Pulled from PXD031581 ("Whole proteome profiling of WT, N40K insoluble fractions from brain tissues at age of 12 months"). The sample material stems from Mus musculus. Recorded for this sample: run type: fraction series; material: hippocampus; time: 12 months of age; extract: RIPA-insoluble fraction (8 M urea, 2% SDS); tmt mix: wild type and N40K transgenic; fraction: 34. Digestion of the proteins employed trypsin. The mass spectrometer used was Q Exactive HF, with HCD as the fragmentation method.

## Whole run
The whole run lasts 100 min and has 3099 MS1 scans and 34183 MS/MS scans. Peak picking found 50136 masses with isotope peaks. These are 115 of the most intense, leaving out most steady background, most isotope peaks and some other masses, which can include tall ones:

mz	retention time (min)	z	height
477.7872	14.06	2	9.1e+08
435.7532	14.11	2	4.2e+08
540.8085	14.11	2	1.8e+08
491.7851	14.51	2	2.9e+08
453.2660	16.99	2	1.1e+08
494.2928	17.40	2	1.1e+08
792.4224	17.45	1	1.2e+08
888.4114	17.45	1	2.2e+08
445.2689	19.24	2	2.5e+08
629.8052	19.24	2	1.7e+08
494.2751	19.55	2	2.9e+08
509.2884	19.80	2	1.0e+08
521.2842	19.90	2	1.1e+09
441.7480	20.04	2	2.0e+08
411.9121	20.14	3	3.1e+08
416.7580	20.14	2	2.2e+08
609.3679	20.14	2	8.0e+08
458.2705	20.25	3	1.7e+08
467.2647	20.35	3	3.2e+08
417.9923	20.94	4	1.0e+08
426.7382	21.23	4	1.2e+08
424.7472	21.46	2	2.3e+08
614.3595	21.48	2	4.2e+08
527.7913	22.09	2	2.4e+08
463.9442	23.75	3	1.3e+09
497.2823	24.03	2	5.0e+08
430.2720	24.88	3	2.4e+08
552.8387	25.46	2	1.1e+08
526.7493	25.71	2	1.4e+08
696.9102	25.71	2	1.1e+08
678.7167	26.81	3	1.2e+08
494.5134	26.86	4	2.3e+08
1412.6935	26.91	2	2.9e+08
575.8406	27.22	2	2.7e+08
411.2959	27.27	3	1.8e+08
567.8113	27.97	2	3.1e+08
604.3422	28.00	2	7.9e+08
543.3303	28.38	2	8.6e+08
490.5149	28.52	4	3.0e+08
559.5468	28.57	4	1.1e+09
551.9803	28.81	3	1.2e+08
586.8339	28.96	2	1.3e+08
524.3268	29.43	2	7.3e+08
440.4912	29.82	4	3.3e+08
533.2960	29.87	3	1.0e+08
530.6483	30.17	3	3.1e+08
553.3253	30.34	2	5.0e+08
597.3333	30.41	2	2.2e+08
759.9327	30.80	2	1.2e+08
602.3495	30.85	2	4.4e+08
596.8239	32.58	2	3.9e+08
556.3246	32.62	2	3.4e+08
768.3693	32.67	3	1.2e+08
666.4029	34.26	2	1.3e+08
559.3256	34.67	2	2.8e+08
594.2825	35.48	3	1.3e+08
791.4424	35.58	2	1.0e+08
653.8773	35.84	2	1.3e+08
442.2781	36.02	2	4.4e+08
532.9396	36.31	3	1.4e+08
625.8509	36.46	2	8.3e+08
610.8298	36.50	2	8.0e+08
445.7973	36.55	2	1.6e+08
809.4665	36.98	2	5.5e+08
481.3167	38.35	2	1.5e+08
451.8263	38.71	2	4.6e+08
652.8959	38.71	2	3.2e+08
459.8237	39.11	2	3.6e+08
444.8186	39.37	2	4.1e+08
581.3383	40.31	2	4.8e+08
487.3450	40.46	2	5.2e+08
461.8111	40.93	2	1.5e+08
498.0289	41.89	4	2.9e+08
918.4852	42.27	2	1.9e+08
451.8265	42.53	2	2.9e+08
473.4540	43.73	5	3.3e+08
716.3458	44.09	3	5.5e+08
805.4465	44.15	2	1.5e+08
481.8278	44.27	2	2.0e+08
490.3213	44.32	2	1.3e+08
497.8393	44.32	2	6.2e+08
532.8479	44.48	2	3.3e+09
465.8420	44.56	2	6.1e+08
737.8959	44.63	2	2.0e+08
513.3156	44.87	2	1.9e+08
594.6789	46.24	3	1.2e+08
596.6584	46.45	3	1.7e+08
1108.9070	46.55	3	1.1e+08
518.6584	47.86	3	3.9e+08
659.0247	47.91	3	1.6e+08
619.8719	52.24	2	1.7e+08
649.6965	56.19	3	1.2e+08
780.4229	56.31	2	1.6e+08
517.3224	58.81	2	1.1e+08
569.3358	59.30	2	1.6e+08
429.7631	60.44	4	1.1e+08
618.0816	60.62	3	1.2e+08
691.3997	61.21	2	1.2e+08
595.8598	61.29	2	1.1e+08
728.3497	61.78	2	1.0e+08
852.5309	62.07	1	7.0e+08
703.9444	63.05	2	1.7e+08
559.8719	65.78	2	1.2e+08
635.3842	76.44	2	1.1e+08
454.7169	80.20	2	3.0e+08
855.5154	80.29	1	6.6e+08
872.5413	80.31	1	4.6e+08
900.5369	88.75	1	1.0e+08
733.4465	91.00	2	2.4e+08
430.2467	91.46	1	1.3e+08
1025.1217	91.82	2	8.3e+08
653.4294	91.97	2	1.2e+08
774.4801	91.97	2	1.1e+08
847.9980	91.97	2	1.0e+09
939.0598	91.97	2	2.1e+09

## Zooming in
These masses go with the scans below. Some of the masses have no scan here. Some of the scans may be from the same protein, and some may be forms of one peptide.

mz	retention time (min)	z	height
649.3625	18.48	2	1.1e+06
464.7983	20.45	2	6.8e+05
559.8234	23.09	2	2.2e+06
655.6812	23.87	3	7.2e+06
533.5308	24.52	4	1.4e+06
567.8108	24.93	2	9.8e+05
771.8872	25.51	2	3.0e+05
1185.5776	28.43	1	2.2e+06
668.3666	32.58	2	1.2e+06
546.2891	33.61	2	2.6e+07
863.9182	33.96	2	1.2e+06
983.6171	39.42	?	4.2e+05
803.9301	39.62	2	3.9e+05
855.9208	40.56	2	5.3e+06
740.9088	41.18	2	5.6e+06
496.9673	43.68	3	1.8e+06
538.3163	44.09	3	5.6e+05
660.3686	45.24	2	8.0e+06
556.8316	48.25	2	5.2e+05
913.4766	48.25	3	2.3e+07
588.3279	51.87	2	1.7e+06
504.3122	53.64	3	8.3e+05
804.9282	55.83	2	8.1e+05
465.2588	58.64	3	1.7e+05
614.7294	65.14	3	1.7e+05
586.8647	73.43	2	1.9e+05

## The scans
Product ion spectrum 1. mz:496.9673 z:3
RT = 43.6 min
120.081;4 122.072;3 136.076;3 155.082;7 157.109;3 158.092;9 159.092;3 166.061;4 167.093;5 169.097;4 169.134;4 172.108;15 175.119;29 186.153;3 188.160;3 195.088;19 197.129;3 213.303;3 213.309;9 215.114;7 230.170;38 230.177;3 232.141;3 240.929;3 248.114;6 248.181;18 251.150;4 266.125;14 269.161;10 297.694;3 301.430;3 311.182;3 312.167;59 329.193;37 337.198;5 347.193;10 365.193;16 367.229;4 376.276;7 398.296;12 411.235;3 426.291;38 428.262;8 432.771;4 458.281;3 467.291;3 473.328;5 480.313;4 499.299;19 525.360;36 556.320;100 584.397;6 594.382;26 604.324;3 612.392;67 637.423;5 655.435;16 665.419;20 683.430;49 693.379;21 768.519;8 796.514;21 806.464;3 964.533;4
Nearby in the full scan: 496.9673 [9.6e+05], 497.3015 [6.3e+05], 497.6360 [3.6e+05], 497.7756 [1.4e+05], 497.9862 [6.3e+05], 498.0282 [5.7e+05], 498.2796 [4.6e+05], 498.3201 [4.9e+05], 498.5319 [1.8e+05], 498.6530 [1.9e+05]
Assigned peaks:
- 556.32: y6
- 612.39: b4
- 312.17: y3-NH3
- 683.43: b5
- 230.17: cleaved tag
- 426.29: b2
- 329.19: y3
- 525.36: b3
- 175.12: y1
- 594.38: b4-H2O
- 693.38: y7
- 796.51: b6
- 665.42: b5-H2O
- 195.09: HG internal
- 499.30: y5
- 655.44: a5
- 365.19: HGAV internal
- 266.13: HGA internal
- 398.30: a2
- 347.19: y7++
- 158.09: y1-NH3
- 428.26: y4
- 768.52: a6
- 155.08: PG internal
- 215.11: y2-NH3
- 584.40: a4
- 167.09: HG-CO internal
- 251.15: LH internal
- 964.53: y10
- 169.13: VP-CO internal
- 232.14: y2
- 458.28: b7-H2O++
- 197.13: VP internal
- 157.11: y1-H2O
- 467.29: b7++
- 411.24: y4-NH3
- 311.18: y3-H2O
- 806.46: y8
Suggested sequence: [TMT6plex]-PVVSALHGAVPGR - 99%

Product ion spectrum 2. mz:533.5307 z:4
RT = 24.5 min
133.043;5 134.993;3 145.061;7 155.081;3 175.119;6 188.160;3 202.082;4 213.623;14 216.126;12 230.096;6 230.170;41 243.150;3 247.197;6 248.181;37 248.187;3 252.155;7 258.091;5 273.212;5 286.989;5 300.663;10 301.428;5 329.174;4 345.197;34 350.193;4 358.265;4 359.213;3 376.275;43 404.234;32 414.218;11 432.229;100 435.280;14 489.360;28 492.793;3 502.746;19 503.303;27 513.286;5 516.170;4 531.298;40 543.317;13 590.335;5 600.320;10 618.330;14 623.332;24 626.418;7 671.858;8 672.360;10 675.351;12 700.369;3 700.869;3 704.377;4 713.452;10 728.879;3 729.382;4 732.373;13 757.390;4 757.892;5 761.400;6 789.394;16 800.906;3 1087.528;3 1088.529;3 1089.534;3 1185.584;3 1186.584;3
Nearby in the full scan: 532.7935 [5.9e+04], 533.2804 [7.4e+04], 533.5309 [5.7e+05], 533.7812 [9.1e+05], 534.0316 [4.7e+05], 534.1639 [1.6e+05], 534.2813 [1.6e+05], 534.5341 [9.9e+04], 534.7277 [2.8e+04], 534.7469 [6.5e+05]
Assigned peaks:
- 432.23: b2
- 376.28: y1
- 230.17: cleaved tag
- 531.30: b3
- 345.20: b1
- 404.23: a2
- 489.36: y2
- 503.30: a3
- 623.33: y8++
- 789.39: b7
- 435.28: y5++
- 618.33: b4
- 543.32: y7++
- 732.37: b6
- 675.35: b5
- 414.22: b2-H2O
- 713.45: y4
- 600.32: b4-H2O
- 672.36: y9++ 13C
- 671.86: y9++
- 626.42: y3
- 145.06: SG internal
- 230.10: PC[Carbamidomethyl]-CO internal
- 761.40: a7
- 513.29: b3-H2O
- 757.89: y12++ 13C
- 258.09: PC[Carbamidomethyl] internal
- 590.34: a4
- 133.04: immonium C(cam)
- 202.08: SGG internal
- 729.38: y11++ 13C
- 704.38: a6
- 358.27: y1-H2O
- 757.39: y12++
- 700.87: y10++ 13C
- 155.08: GP internal
- 800.91: y13++
- 492.79: y6++
- 728.88: y11++
- 700.37: y10++
Suggested sequence: [TMT6plex]-DSVSGGGPC[Carbamidomethyl]TN[Deamidated]RSHLK[TMT6plex] - 98%

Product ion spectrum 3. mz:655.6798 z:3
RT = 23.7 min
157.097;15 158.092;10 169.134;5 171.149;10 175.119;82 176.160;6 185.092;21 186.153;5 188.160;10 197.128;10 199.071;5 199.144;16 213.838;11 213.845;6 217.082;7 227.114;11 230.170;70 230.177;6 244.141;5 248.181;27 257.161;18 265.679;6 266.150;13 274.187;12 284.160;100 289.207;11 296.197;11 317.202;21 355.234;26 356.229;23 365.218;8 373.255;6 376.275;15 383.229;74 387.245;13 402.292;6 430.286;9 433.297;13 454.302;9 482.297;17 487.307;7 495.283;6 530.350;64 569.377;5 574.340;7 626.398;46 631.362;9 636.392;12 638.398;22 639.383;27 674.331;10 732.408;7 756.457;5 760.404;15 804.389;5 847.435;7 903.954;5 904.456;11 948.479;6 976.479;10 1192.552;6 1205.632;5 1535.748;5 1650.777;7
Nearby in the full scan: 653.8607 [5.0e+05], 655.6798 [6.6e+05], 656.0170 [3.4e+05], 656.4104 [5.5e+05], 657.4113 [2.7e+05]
Assigned peaks:
- 230.17: cleaved tag
- 530.35: y3
- 317.20: b1
- 760.40: b6
- 376.28: y1
- 387.25: y5++
- 433.30: y2
- 289.21: a1
- 976.48: b8
- 631.36: b5
- 430.29: b2
- 574.34: b4
- 847.44: b7
- 487.31: b3
- 732.41: a6
- 495.28: y7++
- 265.68: y3++
- 1192.55: b10
- 948.48: a8
- 402.29: a2
- 1535.75: y13
- 756.46: y5-NH3
- 1205.63: y9
Suggested sequence: [TMT6plex]-SLGSGESESESRPGK[TMT6plex] - 99%

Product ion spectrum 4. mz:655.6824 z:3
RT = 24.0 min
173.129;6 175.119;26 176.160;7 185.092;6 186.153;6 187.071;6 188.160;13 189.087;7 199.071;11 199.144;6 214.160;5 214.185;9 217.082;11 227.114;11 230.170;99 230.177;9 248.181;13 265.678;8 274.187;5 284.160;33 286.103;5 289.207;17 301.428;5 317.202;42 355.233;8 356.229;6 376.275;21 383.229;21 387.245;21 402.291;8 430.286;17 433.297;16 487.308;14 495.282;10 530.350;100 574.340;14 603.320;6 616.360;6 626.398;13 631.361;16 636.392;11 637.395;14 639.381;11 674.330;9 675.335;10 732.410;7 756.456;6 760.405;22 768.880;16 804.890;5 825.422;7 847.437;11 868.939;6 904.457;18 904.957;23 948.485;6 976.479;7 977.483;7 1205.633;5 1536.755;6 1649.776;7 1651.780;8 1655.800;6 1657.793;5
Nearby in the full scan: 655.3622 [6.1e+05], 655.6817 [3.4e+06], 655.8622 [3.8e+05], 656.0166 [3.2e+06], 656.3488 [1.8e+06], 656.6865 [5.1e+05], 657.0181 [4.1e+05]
Same precursor as scan 3 and at about the same time. The peaks in common include scan 3's b8, y1, y2, y3, y3++, y5++, y7++ and y9.
Assigned peaks:
- 530.35: y3
- 230.17: cleaved tag
- 317.20: b1
- 760.41: b6
- 387.25: y5++
- 376.28: y1
- 289.21: a1
- 430.29: b2
- 631.36: b5
- 433.30: y2
- 574.34: b4
- 487.31: b3
- 217.08: ES internal
- 199.07: ES-H2O internal
- 847.44: b7
- 495.28: y7++
- 402.29: a2
- 265.68: y3++
- 977.48: b8 13C
- 189.09: ES-CO internal
- 976.48: b8
- 732.41: a6
- 756.46: y5-NH3
- 948.49: a8
- 603.32: y9++
- 187.07: GE internal
- 1205.63: y9
Suggested sequence: [TMT6plex]-SLGSGESESESRPGK[TMT6plex] - 99%

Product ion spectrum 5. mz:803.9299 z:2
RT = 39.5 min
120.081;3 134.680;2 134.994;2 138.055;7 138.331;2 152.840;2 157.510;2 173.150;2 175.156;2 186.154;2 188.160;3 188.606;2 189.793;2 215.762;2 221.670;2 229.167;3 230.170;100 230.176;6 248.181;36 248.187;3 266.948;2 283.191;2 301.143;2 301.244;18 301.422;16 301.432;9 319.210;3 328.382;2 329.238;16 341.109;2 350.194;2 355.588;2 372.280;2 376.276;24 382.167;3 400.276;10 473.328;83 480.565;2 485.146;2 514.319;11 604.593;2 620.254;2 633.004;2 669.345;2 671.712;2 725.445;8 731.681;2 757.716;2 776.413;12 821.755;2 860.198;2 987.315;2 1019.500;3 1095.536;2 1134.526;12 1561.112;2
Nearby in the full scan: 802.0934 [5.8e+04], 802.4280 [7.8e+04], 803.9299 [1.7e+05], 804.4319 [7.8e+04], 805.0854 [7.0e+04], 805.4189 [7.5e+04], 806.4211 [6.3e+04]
Assigned peaks:
- 230.17: cleaved tag
- 473.33: y2
- 376.28: y1
- 301.24: a1
- 329.24: b1
- 776.41: b5
- 1134.53: b8
- 514.32: b3
- 400.28: b2
- 1019.50: b7
- 120.08: immonium F
- 372.28: a2
Suggested sequence: [TMT6plex]-VANFDENDPK[TMT6plex] - 99%

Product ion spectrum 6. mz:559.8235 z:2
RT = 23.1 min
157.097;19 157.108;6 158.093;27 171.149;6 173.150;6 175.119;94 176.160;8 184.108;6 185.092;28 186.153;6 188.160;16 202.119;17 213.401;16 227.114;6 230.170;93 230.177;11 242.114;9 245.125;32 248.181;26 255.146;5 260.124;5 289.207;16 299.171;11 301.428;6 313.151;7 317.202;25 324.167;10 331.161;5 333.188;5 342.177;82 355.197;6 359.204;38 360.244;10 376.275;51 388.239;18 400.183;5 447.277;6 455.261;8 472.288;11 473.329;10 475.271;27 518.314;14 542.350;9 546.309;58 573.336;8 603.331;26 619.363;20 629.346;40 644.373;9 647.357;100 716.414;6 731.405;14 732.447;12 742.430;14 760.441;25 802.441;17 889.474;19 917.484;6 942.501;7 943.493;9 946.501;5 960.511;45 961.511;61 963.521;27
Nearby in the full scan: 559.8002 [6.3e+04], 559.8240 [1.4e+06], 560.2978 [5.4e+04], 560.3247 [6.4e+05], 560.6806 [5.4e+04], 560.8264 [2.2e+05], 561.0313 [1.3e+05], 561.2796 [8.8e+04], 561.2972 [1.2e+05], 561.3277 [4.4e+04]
Assigned peaks:
- 647.36: b5
- 175.12: y1
- 230.17: cleaved tag
- 342.18: y3-NH3
- 546.31: b4
- 629.35: b5-H2O
- 359.20: y3
- 245.13: y2-NH3
- 185.09: PS internal
- 475.27: b3
- 158.09: y1-NH3
- 317.20: b1
- 760.44: b6
- 619.36: a5
- 157.10: PS-CO internal
- 388.24: b2
- 802.44: y8
- 289.21: a1
- 518.31: a4
- 742.43: b6-H2O
- 731.41: y7
- 732.45: a6
- 472.29: y4
- 360.24: a2
- 644.37: y6
- 242.11: SAT-H2O internal
- 455.26: y4-NH3
- 573.34: y5
- 447.28: a3
- 157.11: y1-H2O
- 331.16: ASAT internal
- 260.12: SAT internal
Suggested sequence: [TMT6plex]-SASATLPSR - 99%

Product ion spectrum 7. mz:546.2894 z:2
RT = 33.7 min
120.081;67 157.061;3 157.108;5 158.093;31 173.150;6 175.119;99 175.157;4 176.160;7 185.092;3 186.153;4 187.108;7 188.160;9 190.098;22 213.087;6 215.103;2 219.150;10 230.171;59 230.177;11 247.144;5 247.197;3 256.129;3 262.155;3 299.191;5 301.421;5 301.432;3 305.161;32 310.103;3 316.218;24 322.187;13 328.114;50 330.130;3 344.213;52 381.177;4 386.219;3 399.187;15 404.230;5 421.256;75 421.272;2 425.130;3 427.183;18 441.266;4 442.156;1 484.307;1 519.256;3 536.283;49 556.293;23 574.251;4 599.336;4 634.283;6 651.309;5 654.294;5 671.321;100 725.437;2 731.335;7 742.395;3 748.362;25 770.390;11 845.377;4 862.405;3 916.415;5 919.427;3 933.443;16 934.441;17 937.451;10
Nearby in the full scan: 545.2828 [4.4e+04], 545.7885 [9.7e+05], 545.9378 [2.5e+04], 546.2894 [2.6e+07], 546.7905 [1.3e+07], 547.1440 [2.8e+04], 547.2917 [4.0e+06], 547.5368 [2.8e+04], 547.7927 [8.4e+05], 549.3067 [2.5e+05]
Assigned peaks:
- 671.32: b4
- 175.12: y1
- 421.26: y3
- 120.08: immonium F
- 230.17: cleaved tag
- 344.21: b1
- 328.11: PDD internal
- 536.28: y4
- 305.16: y2-NH3
- 158.09: y1-NH3
- 748.36: y6
- 316.22: a1
- 556.29: b3
- 427.18: PDDV internal
- 322.19: y2
- 770.39: b5
- 219.15: VF-CO internal
- 731.34: y6-NH3
- 187.11: DV-CO internal
- 213.09: PD internal
- 634.28: y5-NH3
- 247.14: VF internal
- 654.29: b4-NH3
- 404.23: y3-NH3
- 157.11: y1-H2O
- 651.31: y5
- 441.27: b2
- 574.25: PDDVF internal
- 742.40: a5
- 185.09: PD-CO internal
- 330.13: DDV internal
- 519.26: y4-NH3
- 215.10: DV internal
Suggested sequence: [TMT6plex]-NPDDVFR - 99%

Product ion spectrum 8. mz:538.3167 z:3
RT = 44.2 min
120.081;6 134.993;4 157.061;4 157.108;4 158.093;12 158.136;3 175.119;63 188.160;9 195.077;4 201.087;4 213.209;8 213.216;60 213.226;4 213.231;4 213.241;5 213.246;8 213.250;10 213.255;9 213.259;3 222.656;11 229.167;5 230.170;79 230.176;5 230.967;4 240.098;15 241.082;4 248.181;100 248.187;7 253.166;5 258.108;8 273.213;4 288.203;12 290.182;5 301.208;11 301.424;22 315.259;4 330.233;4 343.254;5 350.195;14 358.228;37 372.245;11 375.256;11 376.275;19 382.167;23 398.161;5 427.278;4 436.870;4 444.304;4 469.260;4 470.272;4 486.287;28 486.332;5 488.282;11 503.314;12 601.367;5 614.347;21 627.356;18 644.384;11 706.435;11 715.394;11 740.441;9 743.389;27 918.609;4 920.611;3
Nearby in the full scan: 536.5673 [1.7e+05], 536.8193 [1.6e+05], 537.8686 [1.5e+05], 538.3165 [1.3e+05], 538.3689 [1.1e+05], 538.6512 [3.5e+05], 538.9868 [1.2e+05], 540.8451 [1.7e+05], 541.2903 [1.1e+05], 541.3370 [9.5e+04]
Assigned peaks:
- 230.17: cleaved tag
- 175.12: y1
- 358.23: b1
- 486.29: b2
- 743.39: b4
- 614.35: b3
- 627.36: y5-NH3
- 158.09: y1-NH3
- 715.39: a4
- 222.66: y3++
- 644.38: y5
- 740.44: y6-NH3
- 427.28: y3-NH3
- 157.11: y1-H2O
- 330.23: a1
- 444.30: y3
- 470.27: AELR internal
- 469.26: b2-NH3
Suggested sequence: [TMT6plex]-QQQELIAELRR - 99%

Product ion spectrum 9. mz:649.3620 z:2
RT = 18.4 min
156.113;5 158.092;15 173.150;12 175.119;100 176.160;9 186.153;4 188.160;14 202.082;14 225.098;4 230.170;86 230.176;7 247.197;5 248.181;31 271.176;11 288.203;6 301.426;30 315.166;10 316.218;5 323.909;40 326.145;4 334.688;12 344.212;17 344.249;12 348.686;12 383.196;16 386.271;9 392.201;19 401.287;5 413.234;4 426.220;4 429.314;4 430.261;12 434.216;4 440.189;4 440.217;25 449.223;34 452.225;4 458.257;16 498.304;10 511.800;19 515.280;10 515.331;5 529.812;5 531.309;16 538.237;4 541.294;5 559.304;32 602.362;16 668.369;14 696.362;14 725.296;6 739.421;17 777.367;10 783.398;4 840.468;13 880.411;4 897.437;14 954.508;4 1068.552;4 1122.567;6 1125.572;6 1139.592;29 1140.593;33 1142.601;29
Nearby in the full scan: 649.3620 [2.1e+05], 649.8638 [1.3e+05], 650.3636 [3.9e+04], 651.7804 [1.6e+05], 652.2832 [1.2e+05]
Assigned peaks:
- 175.12: y1
- 230.17: cleaved tag
- 449.22: b6++
- 559.30: b3
- 440.22: b6-H2O++
- 392.20: b5++
- 344.21: b1
- 739.42: y6
- 383.20: b5-H2O++
- 458.26: b2
- 602.36: y5
- 531.31: a3
- 158.09: y1-NH3
- 696.36: b4
- 897.44: b6
- 668.37: a4
- 202.08: SN internal
- 840.47: y7
- 348.69: b4++
- 430.26: a2
- 271.18: y2-NH3
- 498.30: y4-NH3
- 315.17: SNI internal
- 288.20: y2
- 401.29: y3
- 515.33: y4
- 316.22: a1
- 541.29: b3-H2O
- 225.10: HS internal
- 452.23: HSNI internal
- 326.15: THS internal
- 783.40: b5
- 954.51: y8
- 880.41: b6-NH3
- 440.19: NTHS internal
Suggested sequence: [TMT6plex]-NNTHSNILR - 99%

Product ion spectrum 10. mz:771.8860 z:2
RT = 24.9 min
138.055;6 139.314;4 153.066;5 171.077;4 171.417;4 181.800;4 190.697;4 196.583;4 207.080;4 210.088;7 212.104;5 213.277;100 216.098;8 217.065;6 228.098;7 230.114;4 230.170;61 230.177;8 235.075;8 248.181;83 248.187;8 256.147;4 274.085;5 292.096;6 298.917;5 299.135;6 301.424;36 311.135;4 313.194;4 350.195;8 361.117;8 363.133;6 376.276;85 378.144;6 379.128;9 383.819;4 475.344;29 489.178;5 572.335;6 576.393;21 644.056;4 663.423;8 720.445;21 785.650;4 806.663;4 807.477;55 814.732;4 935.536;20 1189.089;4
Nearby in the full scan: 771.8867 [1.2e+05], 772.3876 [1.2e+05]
Assigned peaks: no ion series assigned
Suggested sequence: none found

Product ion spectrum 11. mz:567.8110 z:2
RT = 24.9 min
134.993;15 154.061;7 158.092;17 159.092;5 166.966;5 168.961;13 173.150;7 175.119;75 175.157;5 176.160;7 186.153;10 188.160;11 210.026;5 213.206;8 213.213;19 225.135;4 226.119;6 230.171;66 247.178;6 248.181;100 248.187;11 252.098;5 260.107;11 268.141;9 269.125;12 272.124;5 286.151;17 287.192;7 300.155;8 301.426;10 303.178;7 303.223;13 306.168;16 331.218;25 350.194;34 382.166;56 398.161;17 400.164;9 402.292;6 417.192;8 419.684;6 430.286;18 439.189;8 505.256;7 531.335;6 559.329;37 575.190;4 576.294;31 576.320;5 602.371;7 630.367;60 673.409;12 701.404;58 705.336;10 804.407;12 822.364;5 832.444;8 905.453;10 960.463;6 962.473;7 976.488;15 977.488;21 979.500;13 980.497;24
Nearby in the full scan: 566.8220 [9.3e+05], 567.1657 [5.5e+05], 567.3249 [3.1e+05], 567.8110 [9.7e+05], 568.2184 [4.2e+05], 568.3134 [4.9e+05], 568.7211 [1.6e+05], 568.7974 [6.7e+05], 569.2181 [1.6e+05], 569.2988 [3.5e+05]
Assigned peaks:
- 175.12: y1
- 230.17: cleaved tag
- 630.37: b4
- 701.40: b5
- 559.33: b3
- 576.29: y5
- 331.22: b1
- 430.29: b2
- 286.15: y2-NH3
- 158.09: y1-NH3
- 303.22: a1
- 804.41: y7
- 673.41: a5
- 705.34: y6
- 417.19: y3-NH3
- 832.44: b6
- 300.16: VEA internal
- 505.26: y4
- 602.37: a4
- 303.18: y2
- 531.34: a3
- 402.29: a2
- 272.12: EAA internal
Suggested sequence: [TMT6plex]-TVEAAMQR - 99%

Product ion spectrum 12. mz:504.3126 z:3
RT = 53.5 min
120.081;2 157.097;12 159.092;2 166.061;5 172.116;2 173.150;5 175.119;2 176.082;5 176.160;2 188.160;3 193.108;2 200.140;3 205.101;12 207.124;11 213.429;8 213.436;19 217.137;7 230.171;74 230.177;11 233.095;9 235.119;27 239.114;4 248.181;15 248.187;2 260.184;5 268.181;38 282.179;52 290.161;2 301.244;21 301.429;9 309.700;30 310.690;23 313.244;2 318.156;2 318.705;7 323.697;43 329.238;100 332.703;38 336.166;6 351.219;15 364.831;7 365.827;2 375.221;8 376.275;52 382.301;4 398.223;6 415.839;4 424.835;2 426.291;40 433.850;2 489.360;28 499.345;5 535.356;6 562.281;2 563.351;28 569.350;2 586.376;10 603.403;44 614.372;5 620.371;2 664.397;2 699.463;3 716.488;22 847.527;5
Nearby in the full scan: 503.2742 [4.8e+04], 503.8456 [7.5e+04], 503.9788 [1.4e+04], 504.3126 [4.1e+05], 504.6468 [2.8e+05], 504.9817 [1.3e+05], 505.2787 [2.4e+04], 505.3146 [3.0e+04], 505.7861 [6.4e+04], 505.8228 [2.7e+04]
Assigned peaks:
- 329.24: b1
- 230.17: cleaved tag
- 282.18: b3++
- 376.28: y1
- 603.40: y3
- 323.70: b4-H2O++
- 426.29: b2
- 332.70: b4++
- 489.36: y2
- 563.35: b3
- 235.12: PH internal
- 716.49: y4
- 301.24: a1
- 205.10: TM-CO internal
- 207.12: PH-CO internal
- 586.38: y3-NH3
- 233.10: TM internal
- 535.36: a3
- 398.22: b5++
- 336.17: PHT internal
- 847.53: y5
- 239.11: HT internal
- 699.46: y4-NH3
- 664.40: b4
- 318.16: PHT-H2O internal
Suggested sequence: [TMT6plex]-VPHTMLNLK[TMT6plex] - 99%

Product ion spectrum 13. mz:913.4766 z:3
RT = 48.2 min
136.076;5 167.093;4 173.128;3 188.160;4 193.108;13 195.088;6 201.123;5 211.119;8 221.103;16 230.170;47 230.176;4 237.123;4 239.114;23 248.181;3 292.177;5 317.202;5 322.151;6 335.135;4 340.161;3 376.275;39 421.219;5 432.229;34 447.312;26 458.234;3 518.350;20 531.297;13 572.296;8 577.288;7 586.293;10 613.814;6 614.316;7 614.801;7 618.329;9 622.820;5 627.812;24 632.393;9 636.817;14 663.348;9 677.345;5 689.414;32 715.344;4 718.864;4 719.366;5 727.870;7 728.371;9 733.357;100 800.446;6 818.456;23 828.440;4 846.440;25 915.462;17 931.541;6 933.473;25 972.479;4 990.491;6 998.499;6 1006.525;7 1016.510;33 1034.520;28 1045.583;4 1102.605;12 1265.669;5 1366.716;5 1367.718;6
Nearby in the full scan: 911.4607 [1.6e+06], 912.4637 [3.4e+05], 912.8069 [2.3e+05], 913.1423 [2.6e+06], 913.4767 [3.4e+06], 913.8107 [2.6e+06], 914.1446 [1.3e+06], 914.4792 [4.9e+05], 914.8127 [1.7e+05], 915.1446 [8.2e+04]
Assigned peaks:
- 733.36: b5
- 230.17: cleaved tag
- 376.28: y1
- 432.23: b2
- 1016.51: b8-H2O
- 689.41: y5
- 1034.52: b8
- 447.31: y2
- 846.44: b6
- 933.47: b7
- 627.81: b10-H2O++
- 818.46: y6
- 239.11: TH internal
- 518.35: y3
- 915.46: b7-H2O
- 221.10: TH-H2O internal
- 636.82: b10++
- 531.30: b3
- 1102.61: y9
- 586.29: b9++
- 618.33: b4
- 728.37: b12-H2O++ 13C
- 632.39: y4
- 211.12: TH-CO internal
- 577.29: b9-H2O++
- 727.87: b12-H2O++
- 1006.53: a8
- 931.54: y7
- 800.45: y6-H2O
- 1367.72: y11 13C
- 322.15: THT-H2O internal
- 1366.72: y11
- 677.35: b11-H2O++
- 1265.67: y10
- 317.20: b1
- 201.12: IS internal
- 136.08: immonium Y
- 1045.58: y8
- 335.14: YGN internal
- 715.34: b5-H2O
- 340.16: THT internal
- 173.13: IS-CO internal
Suggested sequence: [TMT6plex]-SDVSDISTHTVTYGNIEGNAAK[TMT6plex] at M+1 - 99%

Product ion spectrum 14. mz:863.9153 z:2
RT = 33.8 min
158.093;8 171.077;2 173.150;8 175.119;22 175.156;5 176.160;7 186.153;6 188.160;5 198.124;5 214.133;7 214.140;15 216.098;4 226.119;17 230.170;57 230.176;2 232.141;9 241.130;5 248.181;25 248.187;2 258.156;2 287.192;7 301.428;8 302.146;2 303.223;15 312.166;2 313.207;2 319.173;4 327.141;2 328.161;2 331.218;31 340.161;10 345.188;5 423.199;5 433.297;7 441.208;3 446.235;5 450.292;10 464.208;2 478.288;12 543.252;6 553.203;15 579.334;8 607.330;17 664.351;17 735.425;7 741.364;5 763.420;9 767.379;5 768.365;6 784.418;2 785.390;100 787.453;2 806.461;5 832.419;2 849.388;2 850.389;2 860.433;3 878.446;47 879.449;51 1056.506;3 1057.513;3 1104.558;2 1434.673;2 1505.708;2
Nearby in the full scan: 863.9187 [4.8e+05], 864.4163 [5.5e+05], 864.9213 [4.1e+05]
Assigned peaks:
- 785.39: y7-CH4SO
- 230.17: cleaved tag
- 879.45: b6 13C
- 878.45: b6
- 331.22: b1
- 175.12: y1
- 607.33: b3
- 664.35: b4
- 303.22: a1
- 478.29: b2
- 450.29: a2
- 340.16: PQN internal
- 763.42: b5
- 579.33: a3
- 158.09: y1-NH3
- 735.43: a5
- 446.24: y4-CH4SO
- 345.19: y3-CH4SO
- 441.21: PQNT internal
- 860.43: b6-H2O
- 1056.51: y10-CH4SO
- 258.16: y2-CH4SO
- 849.39: y7
Suggested sequence: [TMT6plex]-TFEGVDPQNTSM[Oxidation]R - 99%

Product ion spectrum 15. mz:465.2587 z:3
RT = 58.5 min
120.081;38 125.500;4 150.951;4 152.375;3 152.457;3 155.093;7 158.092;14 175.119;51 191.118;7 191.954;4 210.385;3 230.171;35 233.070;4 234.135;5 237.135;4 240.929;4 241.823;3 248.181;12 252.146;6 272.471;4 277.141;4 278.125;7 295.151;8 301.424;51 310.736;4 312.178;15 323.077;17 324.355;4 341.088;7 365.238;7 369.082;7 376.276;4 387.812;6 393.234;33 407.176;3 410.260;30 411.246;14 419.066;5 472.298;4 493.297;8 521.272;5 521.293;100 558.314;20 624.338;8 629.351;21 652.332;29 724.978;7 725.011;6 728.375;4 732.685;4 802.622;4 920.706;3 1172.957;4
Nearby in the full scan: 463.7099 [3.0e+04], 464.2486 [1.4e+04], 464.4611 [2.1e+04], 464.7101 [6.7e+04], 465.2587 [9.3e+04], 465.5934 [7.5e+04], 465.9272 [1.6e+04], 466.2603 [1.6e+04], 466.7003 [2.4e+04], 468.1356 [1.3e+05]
Assigned peaks:
- 521.29: b2
- 175.12: y1
- 120.08: immonium F
- 230.17: cleaved tag
- 393.23: b1
- 652.33: b3
- 629.35: y5
- 558.31: y4
- 312.18: y2
- 158.09: y1-NH3
- 411.25: y3
- 624.34: a3
- 295.15: y2-NH3
- 493.30: a2
- 365.24: a1
- 237.14: VH internal
Suggested sequence: [TMT6plex]-YQMLAFVHR - 99%

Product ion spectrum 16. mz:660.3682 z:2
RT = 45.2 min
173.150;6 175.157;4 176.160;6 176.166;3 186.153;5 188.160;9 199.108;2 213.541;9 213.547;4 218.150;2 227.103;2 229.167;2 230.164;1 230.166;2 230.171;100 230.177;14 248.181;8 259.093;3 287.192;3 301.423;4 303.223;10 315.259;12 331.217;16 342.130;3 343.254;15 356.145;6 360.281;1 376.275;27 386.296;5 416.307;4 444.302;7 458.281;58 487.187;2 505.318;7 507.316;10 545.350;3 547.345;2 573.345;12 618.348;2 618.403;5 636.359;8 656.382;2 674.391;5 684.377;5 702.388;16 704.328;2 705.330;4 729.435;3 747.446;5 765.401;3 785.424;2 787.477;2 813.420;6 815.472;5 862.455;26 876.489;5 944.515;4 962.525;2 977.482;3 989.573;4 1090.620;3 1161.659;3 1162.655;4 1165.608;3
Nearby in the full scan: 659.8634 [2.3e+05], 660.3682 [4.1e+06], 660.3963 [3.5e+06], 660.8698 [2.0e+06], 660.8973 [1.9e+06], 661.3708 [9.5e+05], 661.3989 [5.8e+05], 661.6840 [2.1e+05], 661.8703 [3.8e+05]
Assigned peaks:
- 230.17: cleaved tag
- 458.28: b2
- 376.28: y1
- 862.46: y5
- 343.25: b1
- 315.26: a1
- 507.32: y2
- 636.36: y3
- 356.15: PEE internal
- 813.42: b5
- 684.38: b4
- 977.48: y6
- 342.13: DPE internal
- 765.40: y4
- 656.38: a4
- 487.19: PEEM internal
- 618.35: y3-H2O
- 785.42: a5
Suggested sequence: [TMT6plex]-LDPEEMK[TMT6plex] - 99%

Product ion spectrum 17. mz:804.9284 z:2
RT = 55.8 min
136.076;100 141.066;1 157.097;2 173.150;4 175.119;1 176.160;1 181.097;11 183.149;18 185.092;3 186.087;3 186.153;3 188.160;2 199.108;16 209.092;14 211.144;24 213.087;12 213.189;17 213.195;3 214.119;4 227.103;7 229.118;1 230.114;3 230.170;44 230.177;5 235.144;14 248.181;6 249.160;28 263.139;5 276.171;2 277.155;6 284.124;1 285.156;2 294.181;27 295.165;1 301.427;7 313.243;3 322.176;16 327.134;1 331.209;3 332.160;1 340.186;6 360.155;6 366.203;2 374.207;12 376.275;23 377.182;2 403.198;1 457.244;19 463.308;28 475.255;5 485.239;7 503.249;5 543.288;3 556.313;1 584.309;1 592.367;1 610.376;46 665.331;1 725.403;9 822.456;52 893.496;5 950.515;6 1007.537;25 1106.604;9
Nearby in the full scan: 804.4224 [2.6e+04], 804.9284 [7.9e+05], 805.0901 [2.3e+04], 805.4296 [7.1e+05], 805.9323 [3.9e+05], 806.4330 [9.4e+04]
Assigned peaks:
- 136.08: immonium Y
- 822.46: y5
- 610.38: y3
- 230.17: cleaved tag
- 249.16: LY-CO internal
- 463.31: y2
- 1007.54: y8
- 211.14: PL internal
- 376.28: y1
- 183.15: PL-CO internal
- 199.11: a2
- 322.18: b3-H2O
- 209.09: b2-H2O
- 235.14: YV-CO internal
- 374.21: PLY internal
- 213.09: PD internal
- 1106.60: y9
- 725.40: y4
- 227.10: b2
- 485.24: b4-H2O
- 340.19: b3
- 277.16: LY internal
- 950.52: y7
- 360.16: PDF internal
- 475.26: a4
- 263.14: YV internal
- 893.50: y6
- 503.25: b4
- 214.12: VGG internal
- 185.09: PD-CO internal
- 186.09: GGA internal
- 157.10: VG internal
- 377.18: YVGG internal
- 285.16: VGGA internal
- 584.31: b5-H2O
- 284.12: APD internal
- 592.37: y3-H2O
Suggested sequence: EPLYVGGAPDFSK[TMT6plex] - 99%

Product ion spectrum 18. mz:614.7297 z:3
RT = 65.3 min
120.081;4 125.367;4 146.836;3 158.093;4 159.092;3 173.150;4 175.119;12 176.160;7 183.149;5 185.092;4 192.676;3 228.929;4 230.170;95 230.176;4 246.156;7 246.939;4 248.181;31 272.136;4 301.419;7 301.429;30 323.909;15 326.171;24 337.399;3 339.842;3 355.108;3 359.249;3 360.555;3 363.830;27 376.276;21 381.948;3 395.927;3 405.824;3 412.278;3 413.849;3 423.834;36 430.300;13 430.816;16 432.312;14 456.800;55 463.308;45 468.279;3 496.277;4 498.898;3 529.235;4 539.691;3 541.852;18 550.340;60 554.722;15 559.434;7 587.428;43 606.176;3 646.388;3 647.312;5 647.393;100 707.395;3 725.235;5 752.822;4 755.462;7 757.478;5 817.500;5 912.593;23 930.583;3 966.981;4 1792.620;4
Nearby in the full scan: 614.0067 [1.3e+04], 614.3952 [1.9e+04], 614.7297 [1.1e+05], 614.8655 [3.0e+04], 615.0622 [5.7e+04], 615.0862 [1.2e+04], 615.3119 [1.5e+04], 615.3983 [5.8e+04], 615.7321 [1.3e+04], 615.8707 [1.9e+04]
Assigned peaks:
- 647.39: y4
- 230.17: cleaved tag
- 550.34: y3
- 456.80: b4++
- 463.31: y2
- 587.43: b1
- 326.17: PLD internal
- 912.59: b4
- 376.28: y1
- 541.85: b6++
- 559.43: a1
- 817.50: y6
- 496.28: PLDIG internal
- 185.09: PS internal
- 930.58: y7
- 359.25: y1-NH3
Suggested sequence: [TMT6plex]-K[TMT6plex]PLDIGLPSSK[TMT6plex] - 99%

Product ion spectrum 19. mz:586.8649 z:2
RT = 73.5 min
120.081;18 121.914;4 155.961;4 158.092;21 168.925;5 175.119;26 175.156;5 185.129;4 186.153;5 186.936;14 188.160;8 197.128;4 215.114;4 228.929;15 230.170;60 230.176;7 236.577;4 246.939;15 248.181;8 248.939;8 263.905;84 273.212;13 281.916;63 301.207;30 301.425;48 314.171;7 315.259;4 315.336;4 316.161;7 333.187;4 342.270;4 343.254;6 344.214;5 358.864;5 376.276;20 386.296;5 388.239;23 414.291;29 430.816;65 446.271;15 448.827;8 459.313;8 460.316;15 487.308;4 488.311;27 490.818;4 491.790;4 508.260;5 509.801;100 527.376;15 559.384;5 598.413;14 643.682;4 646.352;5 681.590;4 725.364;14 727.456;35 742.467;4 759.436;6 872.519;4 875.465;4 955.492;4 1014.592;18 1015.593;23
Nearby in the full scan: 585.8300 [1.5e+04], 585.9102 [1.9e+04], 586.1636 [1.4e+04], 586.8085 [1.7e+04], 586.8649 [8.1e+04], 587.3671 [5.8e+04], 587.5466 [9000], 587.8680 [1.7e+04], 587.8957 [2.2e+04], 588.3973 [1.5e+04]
Assigned peaks:
- 230.17: cleaved tag
- 727.46: b5
- 301.21: b1
- 414.29: b2
- 175.12: y1
- 158.09: y1-NH3
- 446.27: y4
- 527.38: b3
- 598.41: b4
- 273.21: a1
- 316.16: y3-NH3
- 314.17: LAE internal
- 759.44: y7
- 646.35: y6
- 386.30: a2
- 872.52: y8
- 333.19: y3
- 215.11: y2-NH3
Suggested sequence: [TMT6plex]-AILAELTGR - 99%

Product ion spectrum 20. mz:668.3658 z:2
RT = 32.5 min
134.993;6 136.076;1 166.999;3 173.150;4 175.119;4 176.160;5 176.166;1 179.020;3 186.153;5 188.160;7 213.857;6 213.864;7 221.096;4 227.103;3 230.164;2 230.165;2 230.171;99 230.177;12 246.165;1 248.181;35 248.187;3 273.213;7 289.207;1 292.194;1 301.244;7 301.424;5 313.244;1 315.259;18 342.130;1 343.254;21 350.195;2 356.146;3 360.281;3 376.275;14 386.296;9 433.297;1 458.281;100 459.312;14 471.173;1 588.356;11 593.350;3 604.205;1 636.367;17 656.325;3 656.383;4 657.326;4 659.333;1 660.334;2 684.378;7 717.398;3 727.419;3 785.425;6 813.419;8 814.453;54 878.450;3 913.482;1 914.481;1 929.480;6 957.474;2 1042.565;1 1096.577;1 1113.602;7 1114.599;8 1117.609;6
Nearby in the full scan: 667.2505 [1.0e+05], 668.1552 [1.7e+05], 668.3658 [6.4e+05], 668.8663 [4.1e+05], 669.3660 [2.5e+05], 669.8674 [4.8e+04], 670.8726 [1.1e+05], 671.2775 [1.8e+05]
Relative to scan 16, the neutral mass is about 16.00 Da heavier. Shared peaks include scan 16's b1, b2, b4, b5 and y1. Shifted by that mass: scan 16's y5 to 878.45.
Assigned peaks:
- 458.28: b2
- 230.17: cleaved tag
- 814.45: y5-CH4SO
- 343.25: b1
- 315.26: a1
- 636.37: p-CH4SO++
- 459.31: y2-CH4SO
- 376.28: y1
- 588.36: y3-CH4SO
- 813.42: b5
- 684.38: b4
- 929.48: y6-CH4SO
- 785.43: a5
- 656.38: a4
- 717.40: y4-CH4SO
- 356.15: PEE internal
- 878.45: y5
- 471.17: DPEE internal
- 342.13: DPE internal
Suggested sequence: [TMT6plex]-LDPEEM[Oxidation]K[TMT6plex] - 95%

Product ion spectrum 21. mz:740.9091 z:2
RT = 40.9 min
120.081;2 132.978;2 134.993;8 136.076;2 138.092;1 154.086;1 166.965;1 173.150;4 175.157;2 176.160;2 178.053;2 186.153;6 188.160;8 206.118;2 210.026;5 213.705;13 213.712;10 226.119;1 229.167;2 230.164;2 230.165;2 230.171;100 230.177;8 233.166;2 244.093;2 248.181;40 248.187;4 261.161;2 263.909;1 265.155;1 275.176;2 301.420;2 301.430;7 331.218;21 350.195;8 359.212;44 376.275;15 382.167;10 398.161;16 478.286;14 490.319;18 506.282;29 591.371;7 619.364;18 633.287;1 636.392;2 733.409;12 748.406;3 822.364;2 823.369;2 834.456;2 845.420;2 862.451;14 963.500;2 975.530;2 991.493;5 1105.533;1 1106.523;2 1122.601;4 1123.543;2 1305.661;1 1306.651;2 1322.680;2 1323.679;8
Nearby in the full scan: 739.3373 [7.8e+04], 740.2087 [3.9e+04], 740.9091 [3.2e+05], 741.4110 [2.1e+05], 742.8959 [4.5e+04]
Assigned peaks:
- 230.17: cleaved tag
- 359.21: b1
- 506.28: b2
- 331.22: a1
- 490.32: y2
- 619.36: b3
- 376.28: y1
- 478.29: a2
- 862.45: b5
- 733.41: b4
- 591.37: a3
- 991.49: b6
- 1122.60: y7
- 748.41: y4
- 975.53: y6
- 120.08: immonium F
- 834.46: a5
- 233.17: FL-CO internal
- 261.16: FL internal
- 244.09: NE internal
- 845.42: b5-NH3
- 963.50: a6
- 1105.53: b7
Suggested sequence: [TMT6plex]-EFLNEENK[TMT6plex] - 99%

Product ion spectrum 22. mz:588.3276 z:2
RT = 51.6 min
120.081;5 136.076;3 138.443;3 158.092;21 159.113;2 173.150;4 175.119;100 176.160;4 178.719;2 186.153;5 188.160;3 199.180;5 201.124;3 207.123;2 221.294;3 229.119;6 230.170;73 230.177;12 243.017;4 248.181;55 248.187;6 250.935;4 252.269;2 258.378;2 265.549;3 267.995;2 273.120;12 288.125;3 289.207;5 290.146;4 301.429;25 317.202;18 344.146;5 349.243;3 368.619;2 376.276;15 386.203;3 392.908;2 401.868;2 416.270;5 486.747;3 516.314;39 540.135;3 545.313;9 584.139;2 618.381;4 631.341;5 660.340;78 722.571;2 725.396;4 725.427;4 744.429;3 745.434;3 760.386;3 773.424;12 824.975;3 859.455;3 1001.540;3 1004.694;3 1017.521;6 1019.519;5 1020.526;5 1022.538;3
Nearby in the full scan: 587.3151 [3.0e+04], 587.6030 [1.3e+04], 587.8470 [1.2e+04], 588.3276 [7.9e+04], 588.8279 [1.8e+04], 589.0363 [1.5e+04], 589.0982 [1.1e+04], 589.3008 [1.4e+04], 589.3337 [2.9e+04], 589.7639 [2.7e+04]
Assigned peaks:
- 175.12: y1
- 660.34: b4
- 230.17: cleaved tag
- 516.31: y4
- 158.09: y1-NH3
- 317.20: b1
- 273.12: y2-NH3
- 773.42: b5
- 545.31: b3
- 229.12: VE internal
- 416.27: b2
- 344.15: VED internal
- 631.34: y5
- 289.21: a1
- 290.15: y2
- 745.43: a5
- 1001.54: b7
- 859.46: y7
- 386.20: y3-NH3
- 760.39: y6
- 201.12: VE-CO internal
Suggested sequence: [TMT6plex]-SVEDLLDR - 99%

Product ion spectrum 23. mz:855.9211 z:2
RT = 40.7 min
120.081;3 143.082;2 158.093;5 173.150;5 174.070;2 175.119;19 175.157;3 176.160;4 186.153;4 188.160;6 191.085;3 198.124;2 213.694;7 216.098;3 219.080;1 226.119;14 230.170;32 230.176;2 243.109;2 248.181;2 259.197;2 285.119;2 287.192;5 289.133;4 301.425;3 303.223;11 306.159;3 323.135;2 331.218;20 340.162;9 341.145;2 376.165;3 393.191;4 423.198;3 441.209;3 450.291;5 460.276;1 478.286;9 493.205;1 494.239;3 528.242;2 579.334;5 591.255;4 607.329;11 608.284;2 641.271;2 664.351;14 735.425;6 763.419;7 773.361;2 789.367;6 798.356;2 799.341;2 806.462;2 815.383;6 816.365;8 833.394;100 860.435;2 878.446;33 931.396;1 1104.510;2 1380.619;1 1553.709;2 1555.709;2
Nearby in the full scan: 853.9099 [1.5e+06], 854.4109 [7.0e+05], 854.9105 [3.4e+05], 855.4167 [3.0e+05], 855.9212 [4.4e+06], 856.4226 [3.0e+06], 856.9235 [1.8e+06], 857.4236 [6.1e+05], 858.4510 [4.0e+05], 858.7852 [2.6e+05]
Relative to scan 14, the neutral mass is about 15.99 Da lighter. Shared peaks include that scan's b1, b2, b3, b4, b5, b6 and y1. Moved by the same mass: scan 14's y7 to 833.39.
Assigned peaks:
- 833.39: y7
- 878.45: b6
- 230.17: cleaved tag
- 331.22: b1
- 175.12: y1
- 664.35: b4
- 226.12: PQ internal
- 303.22: a1
- 607.33: b3
- 478.29: b2
- 340.16: PQN internal
- 816.37: y7-NH3
- 763.42: b5
- 735.43: a5
- 815.38: y7-H2O
- 158.09: y1-NH3
- 450.29: a2
- 579.33: a3
- 289.13: y2-NH3
- 393.19: y3
- 591.26: y5-NH3
- 216.10: NT internal
- 441.21: PQNT internal
- 306.16: y2
- 494.24: y4
- 120.08: immonium F
- 191.09: SM-CO internal
- 376.17: y3-NH3
- 608.28: y5
- 341.15: DPQ internal
- 198.12: PQ-CO internal
- 243.11: QN internal
- 860.44: b6-H2O
- 1104.51: y10
- 528.24: PQNTS internal
- 931.40: y8-NH3
- 1380.62: y12
- 219.08: SM internal
- 460.28: b2-H2O
Suggested sequence: [TMT6plex]-TFEGVDPQNTSMR - 99%

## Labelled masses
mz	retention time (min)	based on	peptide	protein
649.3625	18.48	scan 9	[TMT6plex]-NNTHSNILR	Grin2b
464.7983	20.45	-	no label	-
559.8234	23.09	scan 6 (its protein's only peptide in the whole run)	[TMT6plex]-SASATLPSR	Riox1 (rests on one peptide)
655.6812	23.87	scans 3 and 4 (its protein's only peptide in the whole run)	[TMT6plex]-SLGSGESESESRPGK[TMT6plex]	Rgs14 (rests on one peptide)
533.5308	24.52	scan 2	[TMT6plex]-DSVSGGGPC[Carbamidomethyl]TN[Deamidated]RSHLK[TMT6plex]	Grin2b
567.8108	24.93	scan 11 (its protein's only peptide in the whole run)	[TMT6plex]-TVEAAMQR	Fbxo22 (rests on one peptide)
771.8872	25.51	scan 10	no label	-
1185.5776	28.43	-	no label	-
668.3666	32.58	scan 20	[TMT6plex]-LDPEEM[Oxidation]K[TMT6plex]	Tomm5
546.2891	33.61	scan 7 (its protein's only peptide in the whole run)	[TMT6plex]-NPDDVFR	Dnajb6 (rests on one peptide)
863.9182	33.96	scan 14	[TMT6plex]-TFEGVDPQNTSM[Oxidation]R	Gdi1
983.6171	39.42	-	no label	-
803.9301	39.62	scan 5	[TMT6plex]-VANFDENDPK[TMT6plex]	Gdi1
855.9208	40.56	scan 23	[TMT6plex]-TFEGVDPQNTSMR	Gdi1
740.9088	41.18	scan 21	[TMT6plex]-EFLNEENK[TMT6plex]	Fmnl2
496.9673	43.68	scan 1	[TMT6plex]-PVVSALHGAVPGR	Grin2b
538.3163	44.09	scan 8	[TMT6plex]-QQQELIAELRR	Fmnl2 (or a close relative)
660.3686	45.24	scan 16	[TMT6plex]-LDPEEMK[TMT6plex]	Tomm5
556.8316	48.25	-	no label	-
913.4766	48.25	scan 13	[TMT6plex]-SDVSDISTHTVTYGNIEGNAAK[TMT6plex] at M+1	Grin2b
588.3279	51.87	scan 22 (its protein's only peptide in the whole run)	[TMT6plex]-SVEDLLDR	Sash1 (rests on one peptide)
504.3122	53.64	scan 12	[TMT6plex]-VPHTMLNLK[TMT6plex]	Agrn
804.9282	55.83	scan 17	EPLYVGGAPDFSK[TMT6plex]	Agrn
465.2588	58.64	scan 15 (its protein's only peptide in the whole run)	[TMT6plex]-YQMLAFVHR	Git2 (rests on one peptide)
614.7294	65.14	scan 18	[TMT6plex]-K[TMT6plex]PLDIGLPSSK[TMT6plex]	Grin2b
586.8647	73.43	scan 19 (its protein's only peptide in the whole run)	[TMT6plex]-AILAELTGR	Pdha1 (rests on one peptide)

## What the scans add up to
- Scans 1, 2, 9, 13 and 18: 5 peptides of Glutamate receptor ionotropic, NMDA 2B (Grin2b, Q01097). These scans cover residues 892-900, 1021-1031, 1058-1079, 1165-1180 and 1427-1439 of its 1482 residues.
- Scans 5, 14 and 23: 2 peptides of Rab GDP dissociation inhibitor alpha (Gdi1, P50396). These scans cover residues 147-169 of its 447 residues.
- Scans 8 and 21: 2 peptides of Formin-like protein 2 (Fmnl2, A2APV2). These scans cover residues 124-131 and 1023-1033 of its 1086 residues. 1 of the peptides could also come from a close relative.
- Scans 12 and 17: 2 peptides of Agrin (Agrn, A2ASQ1). These scans cover residues 1638-1659 of its 1950 residues.